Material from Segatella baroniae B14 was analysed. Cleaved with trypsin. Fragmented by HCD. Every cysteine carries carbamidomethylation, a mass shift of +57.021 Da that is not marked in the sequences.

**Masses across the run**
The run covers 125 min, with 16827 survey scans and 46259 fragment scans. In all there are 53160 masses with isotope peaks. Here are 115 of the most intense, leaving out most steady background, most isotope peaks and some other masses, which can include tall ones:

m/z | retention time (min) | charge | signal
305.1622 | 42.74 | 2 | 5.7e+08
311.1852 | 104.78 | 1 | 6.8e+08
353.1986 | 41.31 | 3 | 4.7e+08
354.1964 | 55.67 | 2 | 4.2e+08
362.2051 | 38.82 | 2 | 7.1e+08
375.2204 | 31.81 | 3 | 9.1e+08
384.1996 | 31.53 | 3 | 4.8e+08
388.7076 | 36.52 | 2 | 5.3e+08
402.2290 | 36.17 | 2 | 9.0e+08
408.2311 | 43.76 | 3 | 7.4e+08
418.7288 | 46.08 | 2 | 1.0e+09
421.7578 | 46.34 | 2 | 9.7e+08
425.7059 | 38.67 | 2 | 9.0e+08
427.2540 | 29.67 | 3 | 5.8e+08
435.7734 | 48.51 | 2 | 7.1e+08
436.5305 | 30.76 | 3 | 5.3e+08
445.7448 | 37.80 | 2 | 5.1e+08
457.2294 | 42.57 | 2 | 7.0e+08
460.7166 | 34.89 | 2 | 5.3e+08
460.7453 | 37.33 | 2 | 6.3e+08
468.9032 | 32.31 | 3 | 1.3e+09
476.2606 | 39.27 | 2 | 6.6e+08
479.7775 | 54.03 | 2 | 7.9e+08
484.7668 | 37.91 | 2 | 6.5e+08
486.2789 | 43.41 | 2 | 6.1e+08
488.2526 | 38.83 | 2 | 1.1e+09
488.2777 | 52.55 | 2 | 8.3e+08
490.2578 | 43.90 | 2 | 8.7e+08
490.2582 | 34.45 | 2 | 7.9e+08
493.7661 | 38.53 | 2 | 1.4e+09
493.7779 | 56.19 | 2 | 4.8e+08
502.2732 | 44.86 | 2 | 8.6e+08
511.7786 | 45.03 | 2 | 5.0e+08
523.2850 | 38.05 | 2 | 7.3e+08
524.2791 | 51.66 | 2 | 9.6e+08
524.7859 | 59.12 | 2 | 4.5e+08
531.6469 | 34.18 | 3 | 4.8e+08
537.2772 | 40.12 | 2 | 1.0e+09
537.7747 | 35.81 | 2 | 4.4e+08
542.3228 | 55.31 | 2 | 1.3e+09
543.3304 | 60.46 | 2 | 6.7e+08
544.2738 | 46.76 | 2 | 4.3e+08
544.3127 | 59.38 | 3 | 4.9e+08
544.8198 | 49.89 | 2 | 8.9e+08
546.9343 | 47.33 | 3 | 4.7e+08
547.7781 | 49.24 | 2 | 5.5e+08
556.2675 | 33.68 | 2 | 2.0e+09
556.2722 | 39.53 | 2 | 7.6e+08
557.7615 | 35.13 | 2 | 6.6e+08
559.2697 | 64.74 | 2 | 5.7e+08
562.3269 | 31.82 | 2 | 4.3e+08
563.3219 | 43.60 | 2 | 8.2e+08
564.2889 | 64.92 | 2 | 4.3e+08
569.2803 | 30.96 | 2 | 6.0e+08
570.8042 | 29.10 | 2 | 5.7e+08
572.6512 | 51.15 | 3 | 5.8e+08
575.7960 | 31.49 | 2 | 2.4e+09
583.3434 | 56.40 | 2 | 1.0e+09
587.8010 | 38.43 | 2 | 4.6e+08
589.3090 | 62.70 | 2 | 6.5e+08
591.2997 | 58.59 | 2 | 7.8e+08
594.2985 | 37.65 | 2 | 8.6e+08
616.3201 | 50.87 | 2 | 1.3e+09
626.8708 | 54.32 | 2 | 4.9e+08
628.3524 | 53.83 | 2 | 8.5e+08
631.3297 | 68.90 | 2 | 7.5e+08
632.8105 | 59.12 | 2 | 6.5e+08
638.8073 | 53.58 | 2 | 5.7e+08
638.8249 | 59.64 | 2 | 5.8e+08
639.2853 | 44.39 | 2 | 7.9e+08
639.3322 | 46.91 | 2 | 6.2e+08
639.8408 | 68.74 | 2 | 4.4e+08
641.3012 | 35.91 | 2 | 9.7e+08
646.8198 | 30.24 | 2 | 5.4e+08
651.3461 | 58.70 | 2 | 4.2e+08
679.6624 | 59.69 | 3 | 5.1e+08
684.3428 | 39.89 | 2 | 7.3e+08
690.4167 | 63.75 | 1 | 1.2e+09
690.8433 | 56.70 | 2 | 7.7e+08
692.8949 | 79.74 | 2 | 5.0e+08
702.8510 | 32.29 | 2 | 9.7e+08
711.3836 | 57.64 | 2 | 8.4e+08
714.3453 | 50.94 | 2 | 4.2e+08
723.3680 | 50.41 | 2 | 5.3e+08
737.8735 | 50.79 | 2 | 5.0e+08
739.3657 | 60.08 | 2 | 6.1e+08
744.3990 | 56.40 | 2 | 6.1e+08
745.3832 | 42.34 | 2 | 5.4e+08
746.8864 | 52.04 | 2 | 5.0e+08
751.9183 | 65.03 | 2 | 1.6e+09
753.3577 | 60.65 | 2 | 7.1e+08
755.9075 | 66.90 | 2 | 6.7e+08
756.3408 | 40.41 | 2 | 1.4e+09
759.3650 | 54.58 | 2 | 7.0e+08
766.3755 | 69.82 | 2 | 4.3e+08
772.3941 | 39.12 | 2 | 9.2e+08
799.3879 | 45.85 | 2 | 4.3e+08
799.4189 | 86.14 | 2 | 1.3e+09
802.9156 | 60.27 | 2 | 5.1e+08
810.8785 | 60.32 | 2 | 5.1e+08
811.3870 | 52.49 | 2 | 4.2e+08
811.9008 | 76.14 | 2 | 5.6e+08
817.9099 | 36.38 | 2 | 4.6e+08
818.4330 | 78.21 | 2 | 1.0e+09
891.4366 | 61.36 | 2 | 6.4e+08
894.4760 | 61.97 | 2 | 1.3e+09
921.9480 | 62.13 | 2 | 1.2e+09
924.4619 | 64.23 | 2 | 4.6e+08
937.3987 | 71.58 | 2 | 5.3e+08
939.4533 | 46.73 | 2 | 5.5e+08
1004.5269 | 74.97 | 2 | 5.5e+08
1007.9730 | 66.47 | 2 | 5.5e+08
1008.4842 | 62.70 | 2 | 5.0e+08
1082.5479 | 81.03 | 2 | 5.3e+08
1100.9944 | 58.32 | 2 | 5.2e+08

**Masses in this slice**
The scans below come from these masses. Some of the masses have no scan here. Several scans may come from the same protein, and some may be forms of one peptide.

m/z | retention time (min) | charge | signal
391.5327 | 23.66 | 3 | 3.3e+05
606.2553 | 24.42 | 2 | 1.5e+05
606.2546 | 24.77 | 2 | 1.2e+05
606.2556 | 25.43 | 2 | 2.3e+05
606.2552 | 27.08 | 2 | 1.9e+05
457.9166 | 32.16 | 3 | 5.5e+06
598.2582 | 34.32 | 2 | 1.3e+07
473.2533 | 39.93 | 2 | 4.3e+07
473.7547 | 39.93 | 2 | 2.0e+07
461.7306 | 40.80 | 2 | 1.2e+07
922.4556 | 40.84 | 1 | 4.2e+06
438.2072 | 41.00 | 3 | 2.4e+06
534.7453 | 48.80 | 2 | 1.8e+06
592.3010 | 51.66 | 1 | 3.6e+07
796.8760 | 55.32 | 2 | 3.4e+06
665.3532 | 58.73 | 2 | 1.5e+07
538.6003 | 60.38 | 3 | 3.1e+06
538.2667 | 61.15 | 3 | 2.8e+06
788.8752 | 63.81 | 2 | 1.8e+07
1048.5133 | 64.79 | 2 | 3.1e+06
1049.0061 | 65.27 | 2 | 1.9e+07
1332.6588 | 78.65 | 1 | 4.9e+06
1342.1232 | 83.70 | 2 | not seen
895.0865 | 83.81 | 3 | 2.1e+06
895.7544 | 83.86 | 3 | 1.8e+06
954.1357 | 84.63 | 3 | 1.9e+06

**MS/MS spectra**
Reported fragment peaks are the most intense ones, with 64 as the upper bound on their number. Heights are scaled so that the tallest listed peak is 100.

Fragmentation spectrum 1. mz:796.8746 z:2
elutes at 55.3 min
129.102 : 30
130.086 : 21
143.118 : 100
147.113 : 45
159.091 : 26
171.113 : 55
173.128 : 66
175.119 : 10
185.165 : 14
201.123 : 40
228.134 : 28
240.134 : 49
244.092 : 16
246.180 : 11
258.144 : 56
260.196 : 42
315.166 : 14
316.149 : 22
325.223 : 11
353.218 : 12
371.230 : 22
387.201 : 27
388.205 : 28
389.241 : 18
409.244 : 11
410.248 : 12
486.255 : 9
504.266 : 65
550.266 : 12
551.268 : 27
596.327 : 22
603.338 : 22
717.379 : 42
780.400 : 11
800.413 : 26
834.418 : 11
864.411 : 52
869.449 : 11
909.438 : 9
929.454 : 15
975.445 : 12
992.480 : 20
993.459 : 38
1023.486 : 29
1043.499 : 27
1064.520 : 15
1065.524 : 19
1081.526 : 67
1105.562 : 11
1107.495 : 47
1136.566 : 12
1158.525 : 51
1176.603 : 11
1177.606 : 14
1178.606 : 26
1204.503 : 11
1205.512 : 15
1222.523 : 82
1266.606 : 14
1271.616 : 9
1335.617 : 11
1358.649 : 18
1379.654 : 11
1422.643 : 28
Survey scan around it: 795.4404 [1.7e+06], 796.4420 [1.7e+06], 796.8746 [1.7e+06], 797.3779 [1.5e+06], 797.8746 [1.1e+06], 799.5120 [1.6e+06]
Rank 1: GISLDNEM(+15.99)NVDELK 99%
From: Pyruvate, phosphate dikinase (ppdK, D8DWY7, Segatella baroniae)
Ion assignments:
y1	147.11
y2	260.20
y3	389.24
y4	504.27
y5	603.34
y6	717.38
y7	864.41
y8	993.46
y9	1107.50
y10	1222.52
y11	1335.62
y12	1422.64
b2	171.11
b3	258.14
b4	371.23
b5	486.26
b11	1204.50
y1-H2O	129.10
y1-NH3	130.09
y7-CH4SO	800.41
y8-CH4SO	929.45
y8-H2O	975.45
y9-CH4SO	1043.50
y10-CH4SO	1158.53
y10-NH3	1205.51
y11-CH4SO	1271.62
y12-CH4SO	1358.65
b3-H2O	240.13
b4-H2O	353.22
a2	143.12
int. IS-CO	173.13
int. IS	201.12
int. NE	244.09
int. SLD	316.15

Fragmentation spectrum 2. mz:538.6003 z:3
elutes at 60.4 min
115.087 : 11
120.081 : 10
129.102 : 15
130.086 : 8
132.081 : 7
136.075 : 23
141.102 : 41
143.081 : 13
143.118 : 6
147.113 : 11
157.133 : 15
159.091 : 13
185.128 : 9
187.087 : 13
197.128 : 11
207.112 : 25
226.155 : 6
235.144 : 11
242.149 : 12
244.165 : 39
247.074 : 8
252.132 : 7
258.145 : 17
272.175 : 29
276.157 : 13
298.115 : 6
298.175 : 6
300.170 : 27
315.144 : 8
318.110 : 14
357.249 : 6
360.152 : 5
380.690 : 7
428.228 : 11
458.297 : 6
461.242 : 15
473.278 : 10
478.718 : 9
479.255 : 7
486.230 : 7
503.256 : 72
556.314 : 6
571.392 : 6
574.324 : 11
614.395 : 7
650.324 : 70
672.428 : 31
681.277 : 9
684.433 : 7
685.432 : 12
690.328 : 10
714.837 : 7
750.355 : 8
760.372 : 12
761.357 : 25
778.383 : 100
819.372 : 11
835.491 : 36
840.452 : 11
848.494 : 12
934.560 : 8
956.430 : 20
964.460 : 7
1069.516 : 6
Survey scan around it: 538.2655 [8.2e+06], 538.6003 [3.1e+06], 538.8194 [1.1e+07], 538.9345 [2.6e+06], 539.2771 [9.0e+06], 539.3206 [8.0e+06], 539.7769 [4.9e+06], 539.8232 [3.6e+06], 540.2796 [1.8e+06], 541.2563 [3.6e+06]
Rank 1: IAMDLLHEGEIDEK isolated at M+1 99%
From: Pyruvate, phosphate dikinase (ppdK, D8DWY7, Segatella baroniae)
Ion assignments:
y1	147.11
y2	276.16
y6	690.33
y7	819.37
y8	956.43
y8 2+	478.72
y9	1069.52
y12 2+	714.84
y13 2+	750.36
b2	185.13
y1-H2O	129.10
y1-NH3	130.09
y2-H2O	258.15
y3-H2O 2+	187.09
a2	157.13

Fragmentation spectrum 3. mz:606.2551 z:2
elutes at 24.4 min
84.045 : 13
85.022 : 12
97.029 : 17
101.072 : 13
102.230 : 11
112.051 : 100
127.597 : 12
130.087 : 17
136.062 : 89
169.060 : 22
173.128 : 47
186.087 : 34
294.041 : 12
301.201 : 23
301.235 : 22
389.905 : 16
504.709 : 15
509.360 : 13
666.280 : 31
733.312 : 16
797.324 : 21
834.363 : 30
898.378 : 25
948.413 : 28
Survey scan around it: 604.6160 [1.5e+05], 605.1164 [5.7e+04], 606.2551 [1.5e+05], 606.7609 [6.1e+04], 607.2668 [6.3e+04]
Rank 1: GQQTMADEM(+15.99)GK 85%
From: Pyruvate, phosphate dikinase (ppdK, D8DWY7, Segatella baroniae)
Ion assignments:
y6	666.28
y7	797.32
y8	898.38
b2	186.09
y1-NH3	130.09
y8-CH4SO	834.36
y9-H2O 2+	504.71
b2-NH3	169.06
E-H2O immonium	84.05
Q immonium	101.07

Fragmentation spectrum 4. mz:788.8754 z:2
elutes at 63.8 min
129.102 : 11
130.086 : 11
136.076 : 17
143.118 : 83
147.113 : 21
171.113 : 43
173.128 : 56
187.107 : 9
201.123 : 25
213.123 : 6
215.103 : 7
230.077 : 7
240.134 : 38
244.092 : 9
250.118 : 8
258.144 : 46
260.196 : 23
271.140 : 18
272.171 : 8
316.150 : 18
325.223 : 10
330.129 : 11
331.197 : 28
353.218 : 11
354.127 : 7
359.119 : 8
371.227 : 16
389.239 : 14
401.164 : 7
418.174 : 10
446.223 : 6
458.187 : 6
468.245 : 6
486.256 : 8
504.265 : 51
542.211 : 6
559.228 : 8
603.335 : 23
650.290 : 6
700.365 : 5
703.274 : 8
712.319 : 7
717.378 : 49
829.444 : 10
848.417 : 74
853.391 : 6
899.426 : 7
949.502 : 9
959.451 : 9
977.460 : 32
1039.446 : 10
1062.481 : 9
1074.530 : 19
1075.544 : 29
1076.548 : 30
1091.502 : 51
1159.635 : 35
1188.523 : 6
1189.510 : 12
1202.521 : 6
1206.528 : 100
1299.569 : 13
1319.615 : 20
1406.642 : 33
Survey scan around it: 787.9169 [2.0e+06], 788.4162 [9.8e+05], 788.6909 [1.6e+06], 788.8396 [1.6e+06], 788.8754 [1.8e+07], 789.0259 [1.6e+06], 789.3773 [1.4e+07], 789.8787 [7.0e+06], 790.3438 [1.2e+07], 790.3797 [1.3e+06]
Against scan 1, the neutral mass is about 16.00 Da lighter. Recurring here: scan 1's b4, b5, y1, y2, y3, y4, y5 and y6. Shifted by that mass: scan 1's b11 to 1188.52, y7 to 848.42, y8 to 977.46, y9 to 1091.50, y10 to 1206.53.
Rank 1: GISLDNEMNVDELK 99%
From: Pyruvate, phosphate dikinase (ppdK, D8DWY7, Segatella baroniae)
Ion assignments:
y1	147.11
y2	260.20
y3	389.24
y4	504.27
y5	603.34
y6	717.38
y7	848.42
y8	977.46
y9	1091.50
y10	1206.53
y11	1319.62
y12	1406.64
b2	171.11
b3	258.14
b4	371.23
b5	486.26
b11	1188.52
y1-H2O	129.10
y1-NH3	130.09
y8-H2O	959.45
y10-NH3	1189.51
b3-H2O	240.13
b4-H2O	353.22
b5-H2O	468.25
b7-NH3	712.32
a2	143.12
int. IS-CO	173.13
int. VD-CO	187.11
int. IS	201.12
int. VD	215.10
int. DN	230.08
int. NE	244.09
int. SLD	316.15
int. DNE	359.12
int. NVDE	458.19
Probably co-isolated: VGNM(+15.99)PLYQVLDPSK, charge 2, m/z 788.91; its peaks: b3 271.14, y3 331.20, b4 418.17, y4 446.22, y8 949.50, y10 1159.64

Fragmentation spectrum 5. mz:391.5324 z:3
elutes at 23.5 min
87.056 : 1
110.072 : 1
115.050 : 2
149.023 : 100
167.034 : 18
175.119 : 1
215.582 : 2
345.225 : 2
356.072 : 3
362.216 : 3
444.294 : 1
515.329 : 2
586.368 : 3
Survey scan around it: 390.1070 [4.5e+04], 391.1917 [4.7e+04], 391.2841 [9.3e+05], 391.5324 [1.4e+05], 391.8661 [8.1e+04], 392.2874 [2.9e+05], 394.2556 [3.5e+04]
Rank 1: GGM(+15.99)TSHAAVVAR 90%
From: Pyruvate, phosphate dikinase (ppdK, D8DWY7, Segatella baroniae)
Ion assignments:
y1	175.12
y3	345.23
y4	444.29
y5	515.33
y6	586.37
y7 2+	362.22
b2	115.05
a2	87.06
H immonium	110.07

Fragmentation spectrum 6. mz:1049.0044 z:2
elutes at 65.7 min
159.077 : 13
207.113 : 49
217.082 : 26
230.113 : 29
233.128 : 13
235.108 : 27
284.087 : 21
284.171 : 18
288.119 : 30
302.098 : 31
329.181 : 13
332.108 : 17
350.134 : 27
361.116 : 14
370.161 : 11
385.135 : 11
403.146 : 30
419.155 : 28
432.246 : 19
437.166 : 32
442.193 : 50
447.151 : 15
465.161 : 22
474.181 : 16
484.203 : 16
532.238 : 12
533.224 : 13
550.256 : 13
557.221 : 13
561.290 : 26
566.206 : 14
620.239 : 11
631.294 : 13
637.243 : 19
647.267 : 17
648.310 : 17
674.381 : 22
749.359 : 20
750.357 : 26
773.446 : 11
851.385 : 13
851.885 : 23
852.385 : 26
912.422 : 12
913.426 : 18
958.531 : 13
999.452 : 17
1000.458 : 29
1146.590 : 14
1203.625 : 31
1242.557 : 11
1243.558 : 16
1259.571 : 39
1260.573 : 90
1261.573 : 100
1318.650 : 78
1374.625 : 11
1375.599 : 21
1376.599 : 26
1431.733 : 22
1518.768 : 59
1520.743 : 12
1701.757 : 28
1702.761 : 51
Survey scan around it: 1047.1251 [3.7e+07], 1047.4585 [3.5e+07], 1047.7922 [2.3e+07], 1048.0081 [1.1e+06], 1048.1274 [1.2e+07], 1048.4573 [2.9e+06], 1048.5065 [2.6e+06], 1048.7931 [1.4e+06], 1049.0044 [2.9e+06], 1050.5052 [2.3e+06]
Rank 1: EGDYISLN(+0.98)GSTGQVLEGEVK isolated at M+1 90%
From: Pyruvate, phosphate dikinase (ppdK, D8DWY7, Segatella baroniae)
Ion assignments:
y4	432.25
y5	561.29
y7	773.45
y9	958.53
y12	1203.63
y13	1318.65
y14	1431.73
y15	1518.77
b3	302.10
b4	465.16
b3-H2O	284.09
b4-H2O	447.15
b6-H2O	647.27
a2	159.08
a4	437.17

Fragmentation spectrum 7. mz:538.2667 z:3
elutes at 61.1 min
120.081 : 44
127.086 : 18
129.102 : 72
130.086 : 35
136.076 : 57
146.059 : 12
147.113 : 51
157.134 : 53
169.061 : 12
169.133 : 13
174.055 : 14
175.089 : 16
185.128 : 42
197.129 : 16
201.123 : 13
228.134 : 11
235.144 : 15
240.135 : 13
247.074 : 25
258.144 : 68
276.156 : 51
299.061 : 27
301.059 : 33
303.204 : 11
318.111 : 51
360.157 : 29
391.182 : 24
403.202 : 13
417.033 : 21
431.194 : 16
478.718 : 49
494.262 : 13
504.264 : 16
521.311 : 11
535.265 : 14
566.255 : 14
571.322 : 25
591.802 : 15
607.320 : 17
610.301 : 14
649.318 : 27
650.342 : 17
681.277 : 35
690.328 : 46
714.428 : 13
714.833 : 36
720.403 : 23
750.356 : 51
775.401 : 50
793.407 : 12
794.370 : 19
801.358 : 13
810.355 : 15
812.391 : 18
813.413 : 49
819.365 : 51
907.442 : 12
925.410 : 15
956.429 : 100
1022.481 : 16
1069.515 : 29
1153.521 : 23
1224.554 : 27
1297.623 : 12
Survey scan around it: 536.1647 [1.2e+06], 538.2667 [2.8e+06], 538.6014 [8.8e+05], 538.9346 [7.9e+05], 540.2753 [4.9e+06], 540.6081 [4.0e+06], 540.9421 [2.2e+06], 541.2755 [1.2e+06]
Rank 1: IAMDLLHEGEIDEK 99%
From: Pyruvate, phosphate dikinase (ppdK, D8DWY7, Segatella baroniae)
Ion assignments:
y1	147.11
y2	276.16
y3	391.18
y4	504.26
y6	690.33
y7	819.37
y8	956.43
y8 2+	478.72
y9	1069.52
y9 2+	535.27
y10 2+	591.80
y11	1297.62
y11 2+	649.32
y12 2+	714.83
y13 2+	750.36
b2	185.13
b4	431.19
y1-H2O	129.10
y1-NH3	130.09
y2-H2O	258.14
y7-H2O	801.36
a2	157.13
a4	403.20
int. MD	247.07
int. AMD	318.11
int. MDL	360.16

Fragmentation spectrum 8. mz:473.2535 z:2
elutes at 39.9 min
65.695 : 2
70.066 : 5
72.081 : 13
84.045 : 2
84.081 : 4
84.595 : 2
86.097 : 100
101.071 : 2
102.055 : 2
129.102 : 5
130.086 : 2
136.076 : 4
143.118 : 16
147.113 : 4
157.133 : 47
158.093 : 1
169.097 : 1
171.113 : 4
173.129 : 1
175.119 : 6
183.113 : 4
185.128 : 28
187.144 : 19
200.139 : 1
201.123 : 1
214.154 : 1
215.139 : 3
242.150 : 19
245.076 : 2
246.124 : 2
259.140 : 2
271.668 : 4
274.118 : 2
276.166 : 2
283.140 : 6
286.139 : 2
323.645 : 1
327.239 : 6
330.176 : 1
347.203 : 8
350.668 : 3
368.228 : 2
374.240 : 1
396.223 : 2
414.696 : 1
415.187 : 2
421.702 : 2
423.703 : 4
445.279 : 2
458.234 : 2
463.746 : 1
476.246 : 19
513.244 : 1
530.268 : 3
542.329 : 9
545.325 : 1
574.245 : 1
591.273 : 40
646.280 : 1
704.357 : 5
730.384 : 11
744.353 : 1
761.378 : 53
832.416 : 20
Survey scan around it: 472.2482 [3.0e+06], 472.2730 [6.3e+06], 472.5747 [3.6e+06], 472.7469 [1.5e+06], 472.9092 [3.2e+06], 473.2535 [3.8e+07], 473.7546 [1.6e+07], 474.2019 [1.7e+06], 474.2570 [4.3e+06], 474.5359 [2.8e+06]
Rank 1: LAGIDEATR 99%
From: Pyruvate, phosphate dikinase (ppdK, D8DWY7, Segatella baroniae)
Ion assignments:
y1	175.12
y2	276.17
y3	347.20
y4	476.25
y5	591.27
y6	704.36
y7	761.38
y8	832.42
b2	185.13
b3	242.15
y1-NH3	158.09
y2-NH3	259.14
y3-NH3	330.18
y4-H2O	458.23
y5-NH3	574.25
y7-NH3	744.35
a2	157.13
a3	214.15
int. GI-CO	143.12
int. GI	171.11
int. DE	245.08
int. GID	286.14
E-H2O immonium	84.05
L/I immonium	86.10
E immonium	102.06

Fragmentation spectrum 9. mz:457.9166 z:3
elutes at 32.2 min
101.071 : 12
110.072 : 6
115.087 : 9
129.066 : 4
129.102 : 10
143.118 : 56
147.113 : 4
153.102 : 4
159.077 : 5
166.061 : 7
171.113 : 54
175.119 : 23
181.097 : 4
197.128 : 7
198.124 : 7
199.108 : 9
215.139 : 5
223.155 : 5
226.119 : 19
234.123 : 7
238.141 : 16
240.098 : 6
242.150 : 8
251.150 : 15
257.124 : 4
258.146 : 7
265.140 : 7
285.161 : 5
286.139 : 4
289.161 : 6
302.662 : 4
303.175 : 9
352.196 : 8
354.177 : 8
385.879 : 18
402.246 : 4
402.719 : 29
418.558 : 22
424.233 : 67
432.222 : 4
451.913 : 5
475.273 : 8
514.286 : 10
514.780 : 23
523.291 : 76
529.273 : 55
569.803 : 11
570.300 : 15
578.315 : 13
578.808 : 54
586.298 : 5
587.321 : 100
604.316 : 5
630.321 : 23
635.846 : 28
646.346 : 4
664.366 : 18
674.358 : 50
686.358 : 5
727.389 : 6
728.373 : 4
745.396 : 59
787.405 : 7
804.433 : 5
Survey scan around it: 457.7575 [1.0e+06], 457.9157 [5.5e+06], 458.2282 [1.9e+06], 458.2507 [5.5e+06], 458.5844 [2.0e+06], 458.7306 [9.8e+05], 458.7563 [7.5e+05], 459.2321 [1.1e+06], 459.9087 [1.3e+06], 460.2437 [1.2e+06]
Rank 1: TPQQITVEGSRR 99%
From: Pyruvate, phosphate dikinase (ppdK, D8DWY7, Segatella baroniae)
Ion assignments:
y1	175.12
y4	475.27
y4 2+	238.14
y5	604.32
y5 2+	302.66
y6 2+	352.20
y7	804.43
y7 2+	402.72
y9 2+	523.29
y10 2+	587.32
y11 2+	635.85
y11 3+	424.23
b2	199.11
y6-NH3	686.36
y7-NH3	787.41
y9-H2O 2+	514.29
y9-NH3 2+	514.78
y10-H2O 2+	578.32
y10-NH3 2+	578.81
b2-H2O	181.10
a2	171.11
precursor-H2O 3+	451.91
int. IT-H2O	197.13
int. PQ-CO	198.12
int. IT	215.14
int. PQ	226.12
int. QI	242.15
int. QQ	257.12
int. VEG	286.14
int. PQQ	354.18
Q immonium	101.07

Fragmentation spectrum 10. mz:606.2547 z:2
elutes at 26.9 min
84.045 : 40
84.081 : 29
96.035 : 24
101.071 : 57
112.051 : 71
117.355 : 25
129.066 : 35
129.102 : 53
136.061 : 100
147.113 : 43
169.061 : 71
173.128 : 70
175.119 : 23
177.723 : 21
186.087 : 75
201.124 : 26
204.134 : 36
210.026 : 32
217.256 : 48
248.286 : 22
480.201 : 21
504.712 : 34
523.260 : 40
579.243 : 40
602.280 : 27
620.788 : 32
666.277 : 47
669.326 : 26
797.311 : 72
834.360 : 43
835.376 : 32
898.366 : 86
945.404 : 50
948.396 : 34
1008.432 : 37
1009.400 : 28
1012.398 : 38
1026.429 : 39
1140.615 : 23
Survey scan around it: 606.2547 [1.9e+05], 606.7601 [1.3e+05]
The same precursor as scan 3, but 2 min later. Shared peaks include that scan's b2, y6, y7 and y8.
Rank 1: GQQTMADEM(+15.99)GK 80%; alternatively GQQTM(+15.99)ADEMGK 20%
From: Pyruvate, phosphate dikinase (ppdK, D8DWY7, Segatella baroniae)
Ion assignments for the leading candidate:
y1	147.11
y2	204.13
y6	666.28
y7	797.31
y8	898.37
y9	1026.43
b2	186.09
y1-H2O	129.10
y6-CH4SO	602.28
y8-CH4SO	834.36
y9-NH3	1009.40
y9-H2O 2+	504.71
b2-NH3	169.06
E-H2O immonium	84.05
K-NH3 immonium	84.08
Q immonium	101.07

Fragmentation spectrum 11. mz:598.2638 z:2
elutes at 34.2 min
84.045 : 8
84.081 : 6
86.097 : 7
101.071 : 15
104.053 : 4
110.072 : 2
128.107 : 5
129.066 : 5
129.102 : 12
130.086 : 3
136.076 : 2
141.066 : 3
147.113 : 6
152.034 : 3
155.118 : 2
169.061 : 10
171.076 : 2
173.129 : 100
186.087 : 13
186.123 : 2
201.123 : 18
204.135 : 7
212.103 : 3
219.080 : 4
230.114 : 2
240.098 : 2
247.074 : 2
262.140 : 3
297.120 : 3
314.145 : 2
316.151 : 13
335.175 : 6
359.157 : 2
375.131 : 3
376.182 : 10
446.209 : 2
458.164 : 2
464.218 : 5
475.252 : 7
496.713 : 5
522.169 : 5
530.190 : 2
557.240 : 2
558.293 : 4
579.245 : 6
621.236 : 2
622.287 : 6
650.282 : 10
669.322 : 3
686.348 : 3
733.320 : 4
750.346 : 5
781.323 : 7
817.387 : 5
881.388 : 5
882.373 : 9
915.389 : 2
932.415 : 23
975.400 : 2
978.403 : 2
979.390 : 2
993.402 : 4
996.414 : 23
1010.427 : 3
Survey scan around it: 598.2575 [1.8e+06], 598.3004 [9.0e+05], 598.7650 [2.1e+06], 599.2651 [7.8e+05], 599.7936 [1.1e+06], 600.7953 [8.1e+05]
Relative to scan 3, this peptide measures about 15.98 Da lighter. Shared peaks include scan 3's b2. Shifted by that mass: that scan's y6 to 650.28, y7 to 781.32.
Rank 1: GQQTMADEMGK 90%
From: Pyruvate, phosphate dikinase (ppdK, D8DWY7, Segatella baroniae)
Ion assignments:
y1	147.11
y2	204.14
y3	335.18
y4	464.22
y5	579.25
y6	650.28
y7	781.32
y8	882.37
y9	1010.43
b2	186.09
b3	314.15
y1-H2O	129.10
y1-NH3	130.09
y2-H2O	186.12
y4-H2O	446.21
y9-NH3	993.40
y9-H2O 2+	496.71
b2-NH3	169.06
b3-NH3	297.12
E-H2O immonium	84.05
K-NH3 immonium	84.08
Q immonium	101.07
M immonium	104.05

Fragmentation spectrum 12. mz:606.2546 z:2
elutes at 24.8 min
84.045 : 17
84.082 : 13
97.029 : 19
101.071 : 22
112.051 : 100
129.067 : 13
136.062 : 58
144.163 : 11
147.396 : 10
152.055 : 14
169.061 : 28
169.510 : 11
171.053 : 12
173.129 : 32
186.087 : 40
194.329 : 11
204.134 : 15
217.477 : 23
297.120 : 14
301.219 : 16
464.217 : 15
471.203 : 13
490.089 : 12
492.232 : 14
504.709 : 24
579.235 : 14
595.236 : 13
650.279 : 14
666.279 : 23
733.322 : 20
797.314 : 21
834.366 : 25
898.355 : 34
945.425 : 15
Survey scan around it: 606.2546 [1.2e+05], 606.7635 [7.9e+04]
Relative to scan 11, the neutral mass is about 15.98 Da heavier. Shared peaks include that scan's b2, y2, y4 and y6. Moved by the same mass: that scan's y7 to 797.31, y8 to 898.36.
Rank 1: GQQTM(+15.99)ADEMGK 80%; alternatively GQQTMADEM(+15.99)GK 20%
From: Pyruvate, phosphate dikinase (ppdK, D8DWY7, Segatella baroniae)
Ion assignments for the leading candidate:
y2	204.13
y4	464.22
y6	650.28
y7	797.31
y8	898.36
b2	186.09
y7-CH4SO	733.32
y8-CH4SO	834.37
y9-H2O 2+	504.71
b2-NH3	169.06
b3-NH3	297.12
E-H2O immonium	84.05
K-NH3 immonium	84.08
Q immonium	101.07

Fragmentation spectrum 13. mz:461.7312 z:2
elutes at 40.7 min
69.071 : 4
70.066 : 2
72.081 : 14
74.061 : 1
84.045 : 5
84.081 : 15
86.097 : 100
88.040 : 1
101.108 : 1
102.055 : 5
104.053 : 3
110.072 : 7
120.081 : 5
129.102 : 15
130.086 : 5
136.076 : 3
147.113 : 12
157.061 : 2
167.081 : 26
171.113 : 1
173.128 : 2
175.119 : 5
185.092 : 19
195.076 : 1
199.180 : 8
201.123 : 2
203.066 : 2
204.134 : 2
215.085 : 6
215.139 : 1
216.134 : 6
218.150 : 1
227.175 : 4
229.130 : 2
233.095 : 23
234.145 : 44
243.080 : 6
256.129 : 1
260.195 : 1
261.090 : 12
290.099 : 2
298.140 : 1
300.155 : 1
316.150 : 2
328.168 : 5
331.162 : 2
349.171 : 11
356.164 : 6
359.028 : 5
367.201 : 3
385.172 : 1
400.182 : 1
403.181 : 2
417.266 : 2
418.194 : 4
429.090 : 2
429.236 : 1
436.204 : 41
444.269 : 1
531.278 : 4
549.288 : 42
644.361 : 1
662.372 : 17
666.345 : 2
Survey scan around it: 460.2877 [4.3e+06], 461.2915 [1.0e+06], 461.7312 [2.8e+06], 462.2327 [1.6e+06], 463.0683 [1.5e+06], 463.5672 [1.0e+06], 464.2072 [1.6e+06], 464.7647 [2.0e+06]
Rank 1: EMILSDSK 99%
From: Pyruvate, phosphate dikinase (ppdK, D8DWY7, Segatella baroniae)
Ion assignments:
y1	147.11
y2	234.15
y3	349.17
y4	436.20
y5	549.29
y6	662.37
b2	261.09
y1-H2O	129.10
y1-NH3	130.09
y2-H2O	216.13
y3-H2O	331.16
y4-H2O	418.19
y5-H2O	531.28
y6-H2O	644.36
b2-H2O	243.08
b3-H2O	356.16
a1	102.06
a2	233.10
int. LS-CO	173.13
int. IL-CO	199.18
int. LS	201.12
int. SD	203.07
int. IL	227.18
int. SDS	290.10
int. LSD-H2O	298.14
int. LSD	316.15
int. LSDS	403.18
int. ILSD	429.24
E-H2O immonium	84.05
K-NH3 immonium	84.08
L/I immonium	86.10
D immonium	88.04
K immonium	101.11
M immonium	104.05

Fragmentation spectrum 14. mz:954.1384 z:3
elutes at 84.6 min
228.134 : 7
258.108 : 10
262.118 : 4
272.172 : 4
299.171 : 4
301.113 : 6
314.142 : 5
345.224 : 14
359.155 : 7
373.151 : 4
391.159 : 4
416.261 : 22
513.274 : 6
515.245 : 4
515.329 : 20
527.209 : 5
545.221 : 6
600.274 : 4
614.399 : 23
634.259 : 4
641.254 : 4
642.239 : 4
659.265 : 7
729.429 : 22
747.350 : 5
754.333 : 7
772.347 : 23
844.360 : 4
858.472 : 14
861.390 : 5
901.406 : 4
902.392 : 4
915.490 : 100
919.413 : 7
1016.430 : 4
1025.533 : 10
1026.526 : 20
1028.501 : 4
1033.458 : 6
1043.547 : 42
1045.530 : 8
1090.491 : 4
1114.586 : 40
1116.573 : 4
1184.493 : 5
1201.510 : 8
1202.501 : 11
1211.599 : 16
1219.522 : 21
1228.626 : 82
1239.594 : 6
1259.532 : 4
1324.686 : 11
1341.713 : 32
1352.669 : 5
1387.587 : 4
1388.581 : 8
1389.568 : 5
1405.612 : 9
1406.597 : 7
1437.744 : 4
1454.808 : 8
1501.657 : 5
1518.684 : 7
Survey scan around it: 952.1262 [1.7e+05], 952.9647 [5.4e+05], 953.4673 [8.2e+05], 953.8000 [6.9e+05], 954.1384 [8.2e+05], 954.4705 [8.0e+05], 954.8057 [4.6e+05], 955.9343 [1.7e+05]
Rank 1: DAATGENIFNGEWLINAQGEDVVAGIR isolated at M+1 99%
From: Pyruvate, phosphate dikinase (ppdK, D8DWY7, Segatella baroniae)
Ion assignments:
y3	345.22
y4	416.26
y5	515.33
y6	614.40
y7	729.43
y8	858.47
y9	915.49
y10	1043.55
y11	1114.59
y12	1228.63
y13	1341.71
y14	1454.81
b3	258.11
b4	359.16
b6	545.22
b7	659.27
b8	772.35
b9	919.41
b10	1033.46
b12	1219.52
b13	1405.61
b14	1518.68
y10-H2O	1025.53
y10-NH3	1026.53
y10-H2O 2+	513.27
y12-NH3	1211.60
y13-NH3	1324.69
b6-H2O	527.21
b7-H2O	641.25
b7-NH3	642.24
b8-H2O	754.33
b9-H2O	901.41
b9-NH3	902.39
b10-NH3	1016.43
b12-H2O	1201.51
b12-NH3	1202.50
b13-H2O	1387.59
b13-NH3	1388.58
b14-NH3	1501.66
int. NI	228.13
int. FN	262.12
int. INA	299.17
int. GEN	301.11
int. GEW	373.15

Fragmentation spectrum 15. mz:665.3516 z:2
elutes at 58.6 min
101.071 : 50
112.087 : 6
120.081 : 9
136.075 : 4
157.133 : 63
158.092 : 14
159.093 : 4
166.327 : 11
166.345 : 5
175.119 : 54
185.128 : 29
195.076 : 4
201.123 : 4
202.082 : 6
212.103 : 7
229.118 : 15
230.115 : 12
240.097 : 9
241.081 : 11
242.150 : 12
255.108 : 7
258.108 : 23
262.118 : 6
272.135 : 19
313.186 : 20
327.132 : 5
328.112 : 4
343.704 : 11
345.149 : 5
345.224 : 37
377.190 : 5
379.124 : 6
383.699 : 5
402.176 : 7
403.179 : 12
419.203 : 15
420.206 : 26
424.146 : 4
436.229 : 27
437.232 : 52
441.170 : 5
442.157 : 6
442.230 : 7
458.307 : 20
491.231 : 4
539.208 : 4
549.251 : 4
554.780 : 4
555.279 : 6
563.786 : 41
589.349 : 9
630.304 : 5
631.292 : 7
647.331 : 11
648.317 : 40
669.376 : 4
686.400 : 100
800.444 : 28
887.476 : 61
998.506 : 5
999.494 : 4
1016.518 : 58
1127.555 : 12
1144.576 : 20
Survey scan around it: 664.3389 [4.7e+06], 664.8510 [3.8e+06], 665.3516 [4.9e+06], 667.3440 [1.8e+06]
Rank 1: ALQESNPMLGLR isolated at M+1 99%
From: Pyruvate, phosphate dikinase (ppdK, D8DWY7, Segatella baroniae)
Ion assignments:
y1	175.12
y3	345.22
y4	458.31
y5	589.35
y6	686.40
y6 2+	343.70
y7	800.44
y8	887.48
y9	1016.52
y10	1144.58
b2	185.13
b3	313.19
b4	442.23
y1-NH3	158.09
y6-NH3	669.38
y9-H2O	998.51
y9-NH3	999.49
y10-NH3	1127.56
y10-H2O 2+	563.79
a2	157.13
int. SN	202.08
int. NP	212.10
int. QE-CO	230.12
int. QE-H2O	240.10
int. LQ	242.15
int. QE	258.11
Q immonium	101.07
R-NH3 immonium	112.09

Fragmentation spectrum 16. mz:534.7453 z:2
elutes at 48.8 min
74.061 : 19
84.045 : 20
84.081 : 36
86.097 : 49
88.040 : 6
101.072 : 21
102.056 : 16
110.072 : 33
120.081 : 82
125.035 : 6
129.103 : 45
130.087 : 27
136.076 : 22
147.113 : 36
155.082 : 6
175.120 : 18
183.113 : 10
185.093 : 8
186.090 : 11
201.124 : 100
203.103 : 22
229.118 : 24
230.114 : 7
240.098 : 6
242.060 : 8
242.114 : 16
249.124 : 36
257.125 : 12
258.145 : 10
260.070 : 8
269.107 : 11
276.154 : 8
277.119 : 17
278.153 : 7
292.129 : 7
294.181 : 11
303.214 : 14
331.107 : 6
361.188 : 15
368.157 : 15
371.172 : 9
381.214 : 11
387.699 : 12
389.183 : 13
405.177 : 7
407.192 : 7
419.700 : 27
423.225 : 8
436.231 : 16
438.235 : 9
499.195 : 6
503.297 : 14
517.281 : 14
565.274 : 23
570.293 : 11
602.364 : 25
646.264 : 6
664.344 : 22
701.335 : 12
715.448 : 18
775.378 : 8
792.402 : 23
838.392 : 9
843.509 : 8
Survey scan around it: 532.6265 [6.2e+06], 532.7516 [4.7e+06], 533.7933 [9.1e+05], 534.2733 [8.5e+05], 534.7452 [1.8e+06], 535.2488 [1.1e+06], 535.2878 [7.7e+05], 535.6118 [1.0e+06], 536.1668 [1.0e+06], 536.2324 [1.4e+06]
Rank 1: TEHMFFEK 99%
From: Pyruvate, phosphate dikinase (ppdK, D8DWY7, Segatella baroniae)
Ion assignments:
y1	147.11
y2	276.15
y3	423.23
y4	570.29
y5	701.34
y6	838.39
y6 2+	419.70
b3	368.16
b4	499.20
b5	646.26
y1-H2O	129.10
y1-NH3	130.09
y2-H2O	258.15
a1	74.06
a2	203.10
E-H2O immonium	84.05
K-NH3 immonium	84.08
E immonium	102.06
H immonium	110.07
F immonium	120.08

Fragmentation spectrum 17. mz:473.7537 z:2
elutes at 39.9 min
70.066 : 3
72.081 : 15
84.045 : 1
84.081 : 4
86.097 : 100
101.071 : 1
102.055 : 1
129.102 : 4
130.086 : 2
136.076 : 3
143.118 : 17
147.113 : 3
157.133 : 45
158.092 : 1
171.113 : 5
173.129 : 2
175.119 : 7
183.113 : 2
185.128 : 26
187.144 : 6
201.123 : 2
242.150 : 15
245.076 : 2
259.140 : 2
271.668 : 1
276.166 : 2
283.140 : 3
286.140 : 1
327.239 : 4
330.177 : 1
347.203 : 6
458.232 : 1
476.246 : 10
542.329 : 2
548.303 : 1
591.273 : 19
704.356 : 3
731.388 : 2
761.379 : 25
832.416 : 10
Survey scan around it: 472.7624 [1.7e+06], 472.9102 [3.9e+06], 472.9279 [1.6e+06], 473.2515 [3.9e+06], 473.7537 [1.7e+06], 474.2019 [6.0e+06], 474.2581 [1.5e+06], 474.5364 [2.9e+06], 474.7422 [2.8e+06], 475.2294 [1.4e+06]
Rank 1: LAGIDEATR isolated at M+1 99%
From: Pyruvate, phosphate dikinase (ppdK, D8DWY7, Segatella baroniae)
Ion assignments:
y1	175.12
y2	276.17
y3	347.20
y4	476.25
y5	591.27
y6	704.36
y7	761.38
y8	832.42
b2	185.13
b3	242.15
y1-NH3	158.09
y2-NH3	259.14
y3-NH3	330.18
y4-H2O	458.23
a2	157.13
int. GI-CO	143.12
int. GI	171.11
int. DE	245.08
int. GID	286.14
E-H2O immonium	84.05
L/I immonium	86.10
E immonium	102.06

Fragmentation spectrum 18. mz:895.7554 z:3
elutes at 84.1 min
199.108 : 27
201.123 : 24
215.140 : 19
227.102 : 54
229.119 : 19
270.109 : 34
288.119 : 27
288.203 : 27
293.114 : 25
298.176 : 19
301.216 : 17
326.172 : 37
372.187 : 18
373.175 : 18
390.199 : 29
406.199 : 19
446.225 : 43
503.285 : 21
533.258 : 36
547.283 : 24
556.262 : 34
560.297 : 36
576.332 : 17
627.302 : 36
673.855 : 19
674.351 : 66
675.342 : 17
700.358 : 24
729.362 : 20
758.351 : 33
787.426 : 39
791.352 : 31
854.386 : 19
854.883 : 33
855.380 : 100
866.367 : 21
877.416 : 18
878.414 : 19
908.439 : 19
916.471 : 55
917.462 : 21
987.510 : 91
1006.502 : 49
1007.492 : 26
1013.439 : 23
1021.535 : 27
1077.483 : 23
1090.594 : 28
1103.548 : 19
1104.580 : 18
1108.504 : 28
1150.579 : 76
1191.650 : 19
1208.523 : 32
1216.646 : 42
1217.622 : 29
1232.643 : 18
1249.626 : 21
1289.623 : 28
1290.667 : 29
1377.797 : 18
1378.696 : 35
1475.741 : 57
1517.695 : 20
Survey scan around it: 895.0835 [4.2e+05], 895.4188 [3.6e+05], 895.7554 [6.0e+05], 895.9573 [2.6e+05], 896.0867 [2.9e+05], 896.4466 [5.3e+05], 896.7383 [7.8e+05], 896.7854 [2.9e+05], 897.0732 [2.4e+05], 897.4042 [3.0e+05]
Rank 1: ASEYPSLEEAMPEVYAELNGIQDK isolated at M+2 99%
From: Pyruvate, phosphate dikinase (ppdK, D8DWY7, Segatella baroniae)
Ion assignments:
y3	390.20
y4	503.29
y5	560.30
y6	674.35
y7	787.43
y8	916.47
y9	987.51
y10	1150.58
y11	1249.63
y12	1378.70
y13	1475.74
b3	288.12
b10	1077.48
b11	1208.52
y3-H2O	372.19
y3-NH3	373.18
y13-H2O 2+	729.36
y20-NH3 2+	1108.50
b3-H2O	270.11
int. PSL	298.18
int. PEV	326.17
int. PSLEE	556.26
int. PSLEEA	627.30

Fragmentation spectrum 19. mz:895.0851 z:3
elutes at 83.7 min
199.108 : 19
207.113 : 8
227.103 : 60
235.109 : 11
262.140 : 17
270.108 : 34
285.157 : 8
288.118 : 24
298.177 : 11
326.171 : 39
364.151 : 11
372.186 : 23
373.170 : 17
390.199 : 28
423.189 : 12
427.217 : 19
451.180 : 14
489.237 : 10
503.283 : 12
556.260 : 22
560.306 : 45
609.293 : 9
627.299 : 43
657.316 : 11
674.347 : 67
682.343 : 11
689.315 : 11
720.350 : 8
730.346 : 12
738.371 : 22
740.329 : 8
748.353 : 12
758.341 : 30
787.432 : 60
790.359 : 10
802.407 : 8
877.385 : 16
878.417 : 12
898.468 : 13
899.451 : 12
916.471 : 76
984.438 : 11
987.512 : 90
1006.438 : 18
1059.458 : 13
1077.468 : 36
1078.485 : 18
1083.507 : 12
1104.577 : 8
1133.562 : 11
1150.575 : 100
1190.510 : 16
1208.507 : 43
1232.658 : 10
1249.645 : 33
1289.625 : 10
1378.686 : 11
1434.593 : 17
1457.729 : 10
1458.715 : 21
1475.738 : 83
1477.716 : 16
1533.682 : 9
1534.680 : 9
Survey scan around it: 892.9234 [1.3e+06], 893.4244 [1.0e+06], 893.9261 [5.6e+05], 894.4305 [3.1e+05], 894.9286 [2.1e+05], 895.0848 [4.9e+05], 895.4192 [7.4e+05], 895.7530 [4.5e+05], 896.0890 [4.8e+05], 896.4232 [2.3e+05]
Rank 1: ASEYPSLEEAMPEVYAELNGIQDK 99%
From: Pyruvate, phosphate dikinase (ppdK, D8DWY7, Segatella baroniae)
Ion assignments:
y2	262.14
y3	390.20
y4	503.28
y5	560.31
y6	674.35
y7	787.43
y8	916.47
y9	987.51
y10	1150.58
y11	1249.65
y12	1378.69
y13	1475.74
y13 2+	738.37
b3	288.12
b4	451.18
b7	748.35
b8	877.39
b9	1006.44
b10	1077.47
b11	1208.51
b13	1434.59
b14	1533.68
y3-H2O	372.19
y3-NH3	373.17
y6-NH3	657.32
y8-H2O	898.47
y8-NH3	899.45
y10-NH3	1133.56
y13-H2O	1457.73
y13-NH3	1458.72
b3-H2O	270.11
b7-H2O	730.35
b10-H2O	1059.46
b11-H2O	1190.51
a4	423.19
int. PE-CO	199.11
int. YA-CO	207.11
int. PE	227.10
int. YA	235.11
int. LNG	285.16
int. PSL	298.18
int. PEV	326.17
int. YAE	364.15
int. PSLE	427.22
int. PEVY	489.24
int. PSLEE	556.26
int. PSLEEA	627.30
int. PEVYAE	689.32
b14 M+1	1534.68

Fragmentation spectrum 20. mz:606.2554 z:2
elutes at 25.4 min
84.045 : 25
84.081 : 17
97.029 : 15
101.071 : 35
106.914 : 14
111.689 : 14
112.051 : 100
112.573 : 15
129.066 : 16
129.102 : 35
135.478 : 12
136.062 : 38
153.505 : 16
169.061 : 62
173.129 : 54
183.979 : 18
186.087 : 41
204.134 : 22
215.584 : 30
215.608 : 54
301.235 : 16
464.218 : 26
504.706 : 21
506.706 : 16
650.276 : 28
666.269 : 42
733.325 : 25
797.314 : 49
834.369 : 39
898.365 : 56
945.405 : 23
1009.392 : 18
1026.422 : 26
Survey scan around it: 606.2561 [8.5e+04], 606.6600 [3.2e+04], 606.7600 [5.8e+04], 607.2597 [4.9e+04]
The same precursor as scan 3. A modification may sit on another residue here, which would move the fragments between the two sites. The peaks in common include scan 3's b2, y7 and y8.
Rank 1: GQQTM(+15.99)ADEMGK 80%; alternatively GQQTMADEM(+15.99)GK 20%
From: Pyruvate, phosphate dikinase (ppdK, D8DWY7, Segatella baroniae)
Ion assignments for the leading candidate:
y2	204.13
y4	464.22
y6	650.28
y7	797.31
y8	898.37
y9	1026.42
b2	186.09
y1-H2O	129.10
y8-CH4SO	834.37
y9-NH3	1009.39
y9-H2O 2+	504.71
b2-NH3	169.06
E-H2O immonium	84.05
K-NH3 immonium	84.08
Q immonium	101.07

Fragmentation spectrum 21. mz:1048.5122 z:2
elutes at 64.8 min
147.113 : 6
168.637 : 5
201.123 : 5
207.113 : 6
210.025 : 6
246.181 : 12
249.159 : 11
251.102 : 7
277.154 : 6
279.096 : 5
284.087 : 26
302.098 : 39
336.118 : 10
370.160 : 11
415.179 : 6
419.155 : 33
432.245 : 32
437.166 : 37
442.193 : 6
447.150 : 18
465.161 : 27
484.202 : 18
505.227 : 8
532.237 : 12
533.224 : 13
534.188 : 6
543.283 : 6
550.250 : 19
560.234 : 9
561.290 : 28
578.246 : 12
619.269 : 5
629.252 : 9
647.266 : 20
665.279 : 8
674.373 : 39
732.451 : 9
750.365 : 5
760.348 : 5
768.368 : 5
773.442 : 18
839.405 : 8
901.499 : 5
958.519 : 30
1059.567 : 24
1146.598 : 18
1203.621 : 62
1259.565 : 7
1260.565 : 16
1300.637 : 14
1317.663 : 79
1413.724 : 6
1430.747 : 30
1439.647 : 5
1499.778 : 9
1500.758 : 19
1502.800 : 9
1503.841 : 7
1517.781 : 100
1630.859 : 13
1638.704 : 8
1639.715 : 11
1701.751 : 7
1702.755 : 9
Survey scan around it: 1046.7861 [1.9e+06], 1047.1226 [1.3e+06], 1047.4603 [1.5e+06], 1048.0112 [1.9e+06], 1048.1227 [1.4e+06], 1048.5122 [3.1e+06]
Rank 1: EGDYISLNGSTGQVLEGEVK isolated at M+1 99%
From: Pyruvate, phosphate dikinase (ppdK, D8DWY7, Segatella baroniae)
Ion assignments:
y1	147.11
y2	246.18
y4	432.25
y5	561.29
y6	674.37
y7	773.44
y8	901.50
y9	958.52
y10	1059.57
y11	1146.60
y12	1203.62
y13	1317.66
y14	1430.75
y15	1517.78
y16	1630.86
b3	302.10
b4	465.16
b5	578.25
b6	665.28
y13-NH3	1300.64
y14-NH3	1413.72
y15-H2O	1499.78
y15-NH3	1500.76
b3-H2O	284.09
b4-H2O	447.15
b5-H2O	560.23
b6-H2O	647.27
b7-H2O	760.35
a4	437.17
a5	550.25
int. IS	201.12
int. YI-CO	249.16
int. DY-CO	251.10
int. YI	277.15
int. DY	279.10
int. GDY	336.12
int. EGEV	415.18

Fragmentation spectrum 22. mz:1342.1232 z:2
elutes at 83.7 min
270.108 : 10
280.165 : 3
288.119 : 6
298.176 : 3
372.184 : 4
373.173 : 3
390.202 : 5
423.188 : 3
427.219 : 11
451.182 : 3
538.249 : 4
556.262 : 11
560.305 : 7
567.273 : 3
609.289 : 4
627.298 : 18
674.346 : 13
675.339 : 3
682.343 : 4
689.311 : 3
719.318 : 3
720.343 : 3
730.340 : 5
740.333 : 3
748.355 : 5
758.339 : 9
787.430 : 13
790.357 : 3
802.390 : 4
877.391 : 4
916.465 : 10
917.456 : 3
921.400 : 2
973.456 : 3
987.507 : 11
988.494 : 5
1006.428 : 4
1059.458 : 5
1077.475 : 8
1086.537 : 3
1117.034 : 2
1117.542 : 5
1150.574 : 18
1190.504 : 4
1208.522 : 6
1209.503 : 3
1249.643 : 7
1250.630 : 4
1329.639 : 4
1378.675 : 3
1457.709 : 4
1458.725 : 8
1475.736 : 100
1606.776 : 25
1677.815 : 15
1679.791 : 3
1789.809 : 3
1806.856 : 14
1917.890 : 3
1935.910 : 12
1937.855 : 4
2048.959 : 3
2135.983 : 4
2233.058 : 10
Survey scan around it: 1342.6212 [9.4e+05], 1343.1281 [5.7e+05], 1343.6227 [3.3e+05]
The same neutral mass as scan 19, at another charge and at about the same time. The peaks in common include scan 19's y6, y7, y8, y9, y10, y11, y12 and y13.
Rank 1: ASEYPSLEEAMPEVYAELNGIQDK 99%
From: Pyruvate, phosphate dikinase (ppdK, D8DWY7, Segatella baroniae)
Ion assignments:
y3	390.20
y5	560.31
y6	674.35
y7	787.43
y8	916.47
y9	987.51
y10	1150.57
y11	1249.64
y12	1378.68
y13	1475.74
y14	1606.78
y15	1677.82
y16	1806.86
y17	1935.91
y18	2048.96
y19	2135.98
y20	2233.06
y20 2+	1117.03
b3	288.12
b4	451.18
b7	748.36
b8	877.39
b9	1006.43
b10	1077.48
b11	1208.52
y3-H2O	372.18
y3-NH3	373.17
y13-H2O	1457.71
y13-NH3	1458.73
y16-NH3	1789.81
y17-H2O	1917.89
b3-H2O	270.11
b7-H2O	730.34
b10-H2O	1059.46
b11-H2O	1190.50
a4	423.19
int. PSL-H2O	280.17
int. PSL	298.18
int. PSLE	427.22
int. PSLEE	556.26
int. PSLEEA	627.30
int. PEVYAE	689.31
y20 2+ M+1	1117.54

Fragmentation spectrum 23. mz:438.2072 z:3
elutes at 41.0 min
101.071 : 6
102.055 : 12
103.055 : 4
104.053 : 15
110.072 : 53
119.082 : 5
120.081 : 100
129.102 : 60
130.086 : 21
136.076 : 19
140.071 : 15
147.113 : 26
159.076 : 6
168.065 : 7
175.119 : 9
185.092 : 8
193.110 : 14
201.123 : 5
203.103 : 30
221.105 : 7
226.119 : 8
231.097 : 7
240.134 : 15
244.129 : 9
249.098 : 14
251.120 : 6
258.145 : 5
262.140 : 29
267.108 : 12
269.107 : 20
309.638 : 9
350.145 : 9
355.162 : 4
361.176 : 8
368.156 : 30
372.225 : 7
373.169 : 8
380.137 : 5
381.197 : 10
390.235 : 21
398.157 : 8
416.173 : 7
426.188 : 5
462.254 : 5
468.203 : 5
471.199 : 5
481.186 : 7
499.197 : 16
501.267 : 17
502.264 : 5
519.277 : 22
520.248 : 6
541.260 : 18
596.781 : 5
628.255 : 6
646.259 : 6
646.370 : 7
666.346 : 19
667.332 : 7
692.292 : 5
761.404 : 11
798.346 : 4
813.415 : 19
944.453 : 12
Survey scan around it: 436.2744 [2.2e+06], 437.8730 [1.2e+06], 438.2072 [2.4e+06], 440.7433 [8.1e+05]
Rank 1: TEHMFFEKDK isolated at M+1 99%
From: Pyruvate, phosphate dikinase (ppdK, D8DWY7, Segatella baroniae)
Ion assignments:
y1	147.11
y2	262.14
y3	390.24
y4	519.28
y5	666.35
y6	813.42
y7	944.45
y8 2+	541.26
y8 3+	361.18
b2	231.10
b3	368.16
b4	499.20
b5	646.26
y1-H2O	129.10
y1-NH3	130.09
y2-H2O	244.13
y3-H2O	372.23
y4-H2O	501.27
y9-H2O 2+	596.78
b3-H2O	350.15
b4-H2O	481.19
b5-H2O	628.26
a2	203.10
a4	471.20
int. EK-H2O	240.13
int. EH-H2O	249.10
int. EK	258.15
int. EH	267.11
int. HM	269.11
int. EKD-H2O	355.16
int. EKD	373.17
int. HMF	416.17
E immonium	102.06
M immonium	104.05
H immonium	110.07
F immonium	120.08

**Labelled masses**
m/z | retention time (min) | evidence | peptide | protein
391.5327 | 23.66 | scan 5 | GGM(+15.99)TSHAAVVAR | ppdK
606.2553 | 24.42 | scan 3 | GQQTMADEM(+15.99)GK | ppdK
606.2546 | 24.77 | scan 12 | GQQTM(+15.99)ADEMGK (site uncertain) | ppdK
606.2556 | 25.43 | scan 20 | GQQTM(+15.99)ADEMGK (site uncertain) | ppdK
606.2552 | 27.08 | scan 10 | GQQTMADEM(+15.99)GK (site uncertain) | ppdK
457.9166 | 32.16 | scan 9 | TPQQITVEGSRR | ppdK
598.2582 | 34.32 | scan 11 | GQQTMADEMGK | ppdK
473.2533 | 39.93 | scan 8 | LAGIDEATR | ppdK
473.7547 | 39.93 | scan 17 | LAGIDEATR isolated at M+1 | ppdK
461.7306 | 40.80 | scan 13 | EMILSDSK | ppdK
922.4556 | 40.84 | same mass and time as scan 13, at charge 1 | EMILSDSK | ppdK
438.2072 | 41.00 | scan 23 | TEHMFFEKDK isolated at M+1 | ppdK
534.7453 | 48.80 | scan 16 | TEHMFFEK | ppdK
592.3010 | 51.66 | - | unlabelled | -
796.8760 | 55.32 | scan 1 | GISLDNEM(+15.99)NVDELK | ppdK
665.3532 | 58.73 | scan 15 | ALQESNPMLGLR isolated at M+1 | ppdK
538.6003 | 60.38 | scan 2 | IAMDLLHEGEIDEK isolated at M+1 | ppdK
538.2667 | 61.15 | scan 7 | IAMDLLHEGEIDEK | ppdK
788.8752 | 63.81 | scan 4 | GISLDNEMNVDELK | ppdK
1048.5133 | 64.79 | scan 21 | EGDYISLNGSTGQVLEGEVK isolated at M+1 | ppdK
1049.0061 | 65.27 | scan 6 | EGDYISLN(+0.98)GSTGQVLEGEVK isolated at M+1 | ppdK
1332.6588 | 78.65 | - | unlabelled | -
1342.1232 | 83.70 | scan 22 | ASEYPSLEEAMPEVYAELNGIQDK | ppdK
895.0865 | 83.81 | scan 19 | ASEYPSLEEAMPEVYAELNGIQDK | ppdK
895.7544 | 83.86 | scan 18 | ASEYPSLEEAMPEVYAELNGIQDK isolated at M+2 | ppdK
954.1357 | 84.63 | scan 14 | DAATGENIFNGEWLINAQGEDVVAGIR isolated at M+1 | ppdK

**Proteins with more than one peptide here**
- Scans 1, 2, 3, 4, 5, 6, 7, 8, 9, 10, 11, 12, 13, 14, 15, 16, 17, 18, 19, 20, 21, 22 and 23: 13 peptides of Pyruvate, phosphate dikinase (ppdK, D8DWY7, Segatella baroniae). These scans cover residues 176-189, 271-309, 313-345, 383-396, 484-495, 526-545, 596-605, 611-618, 667-677 and 688-699 of its 906 residues.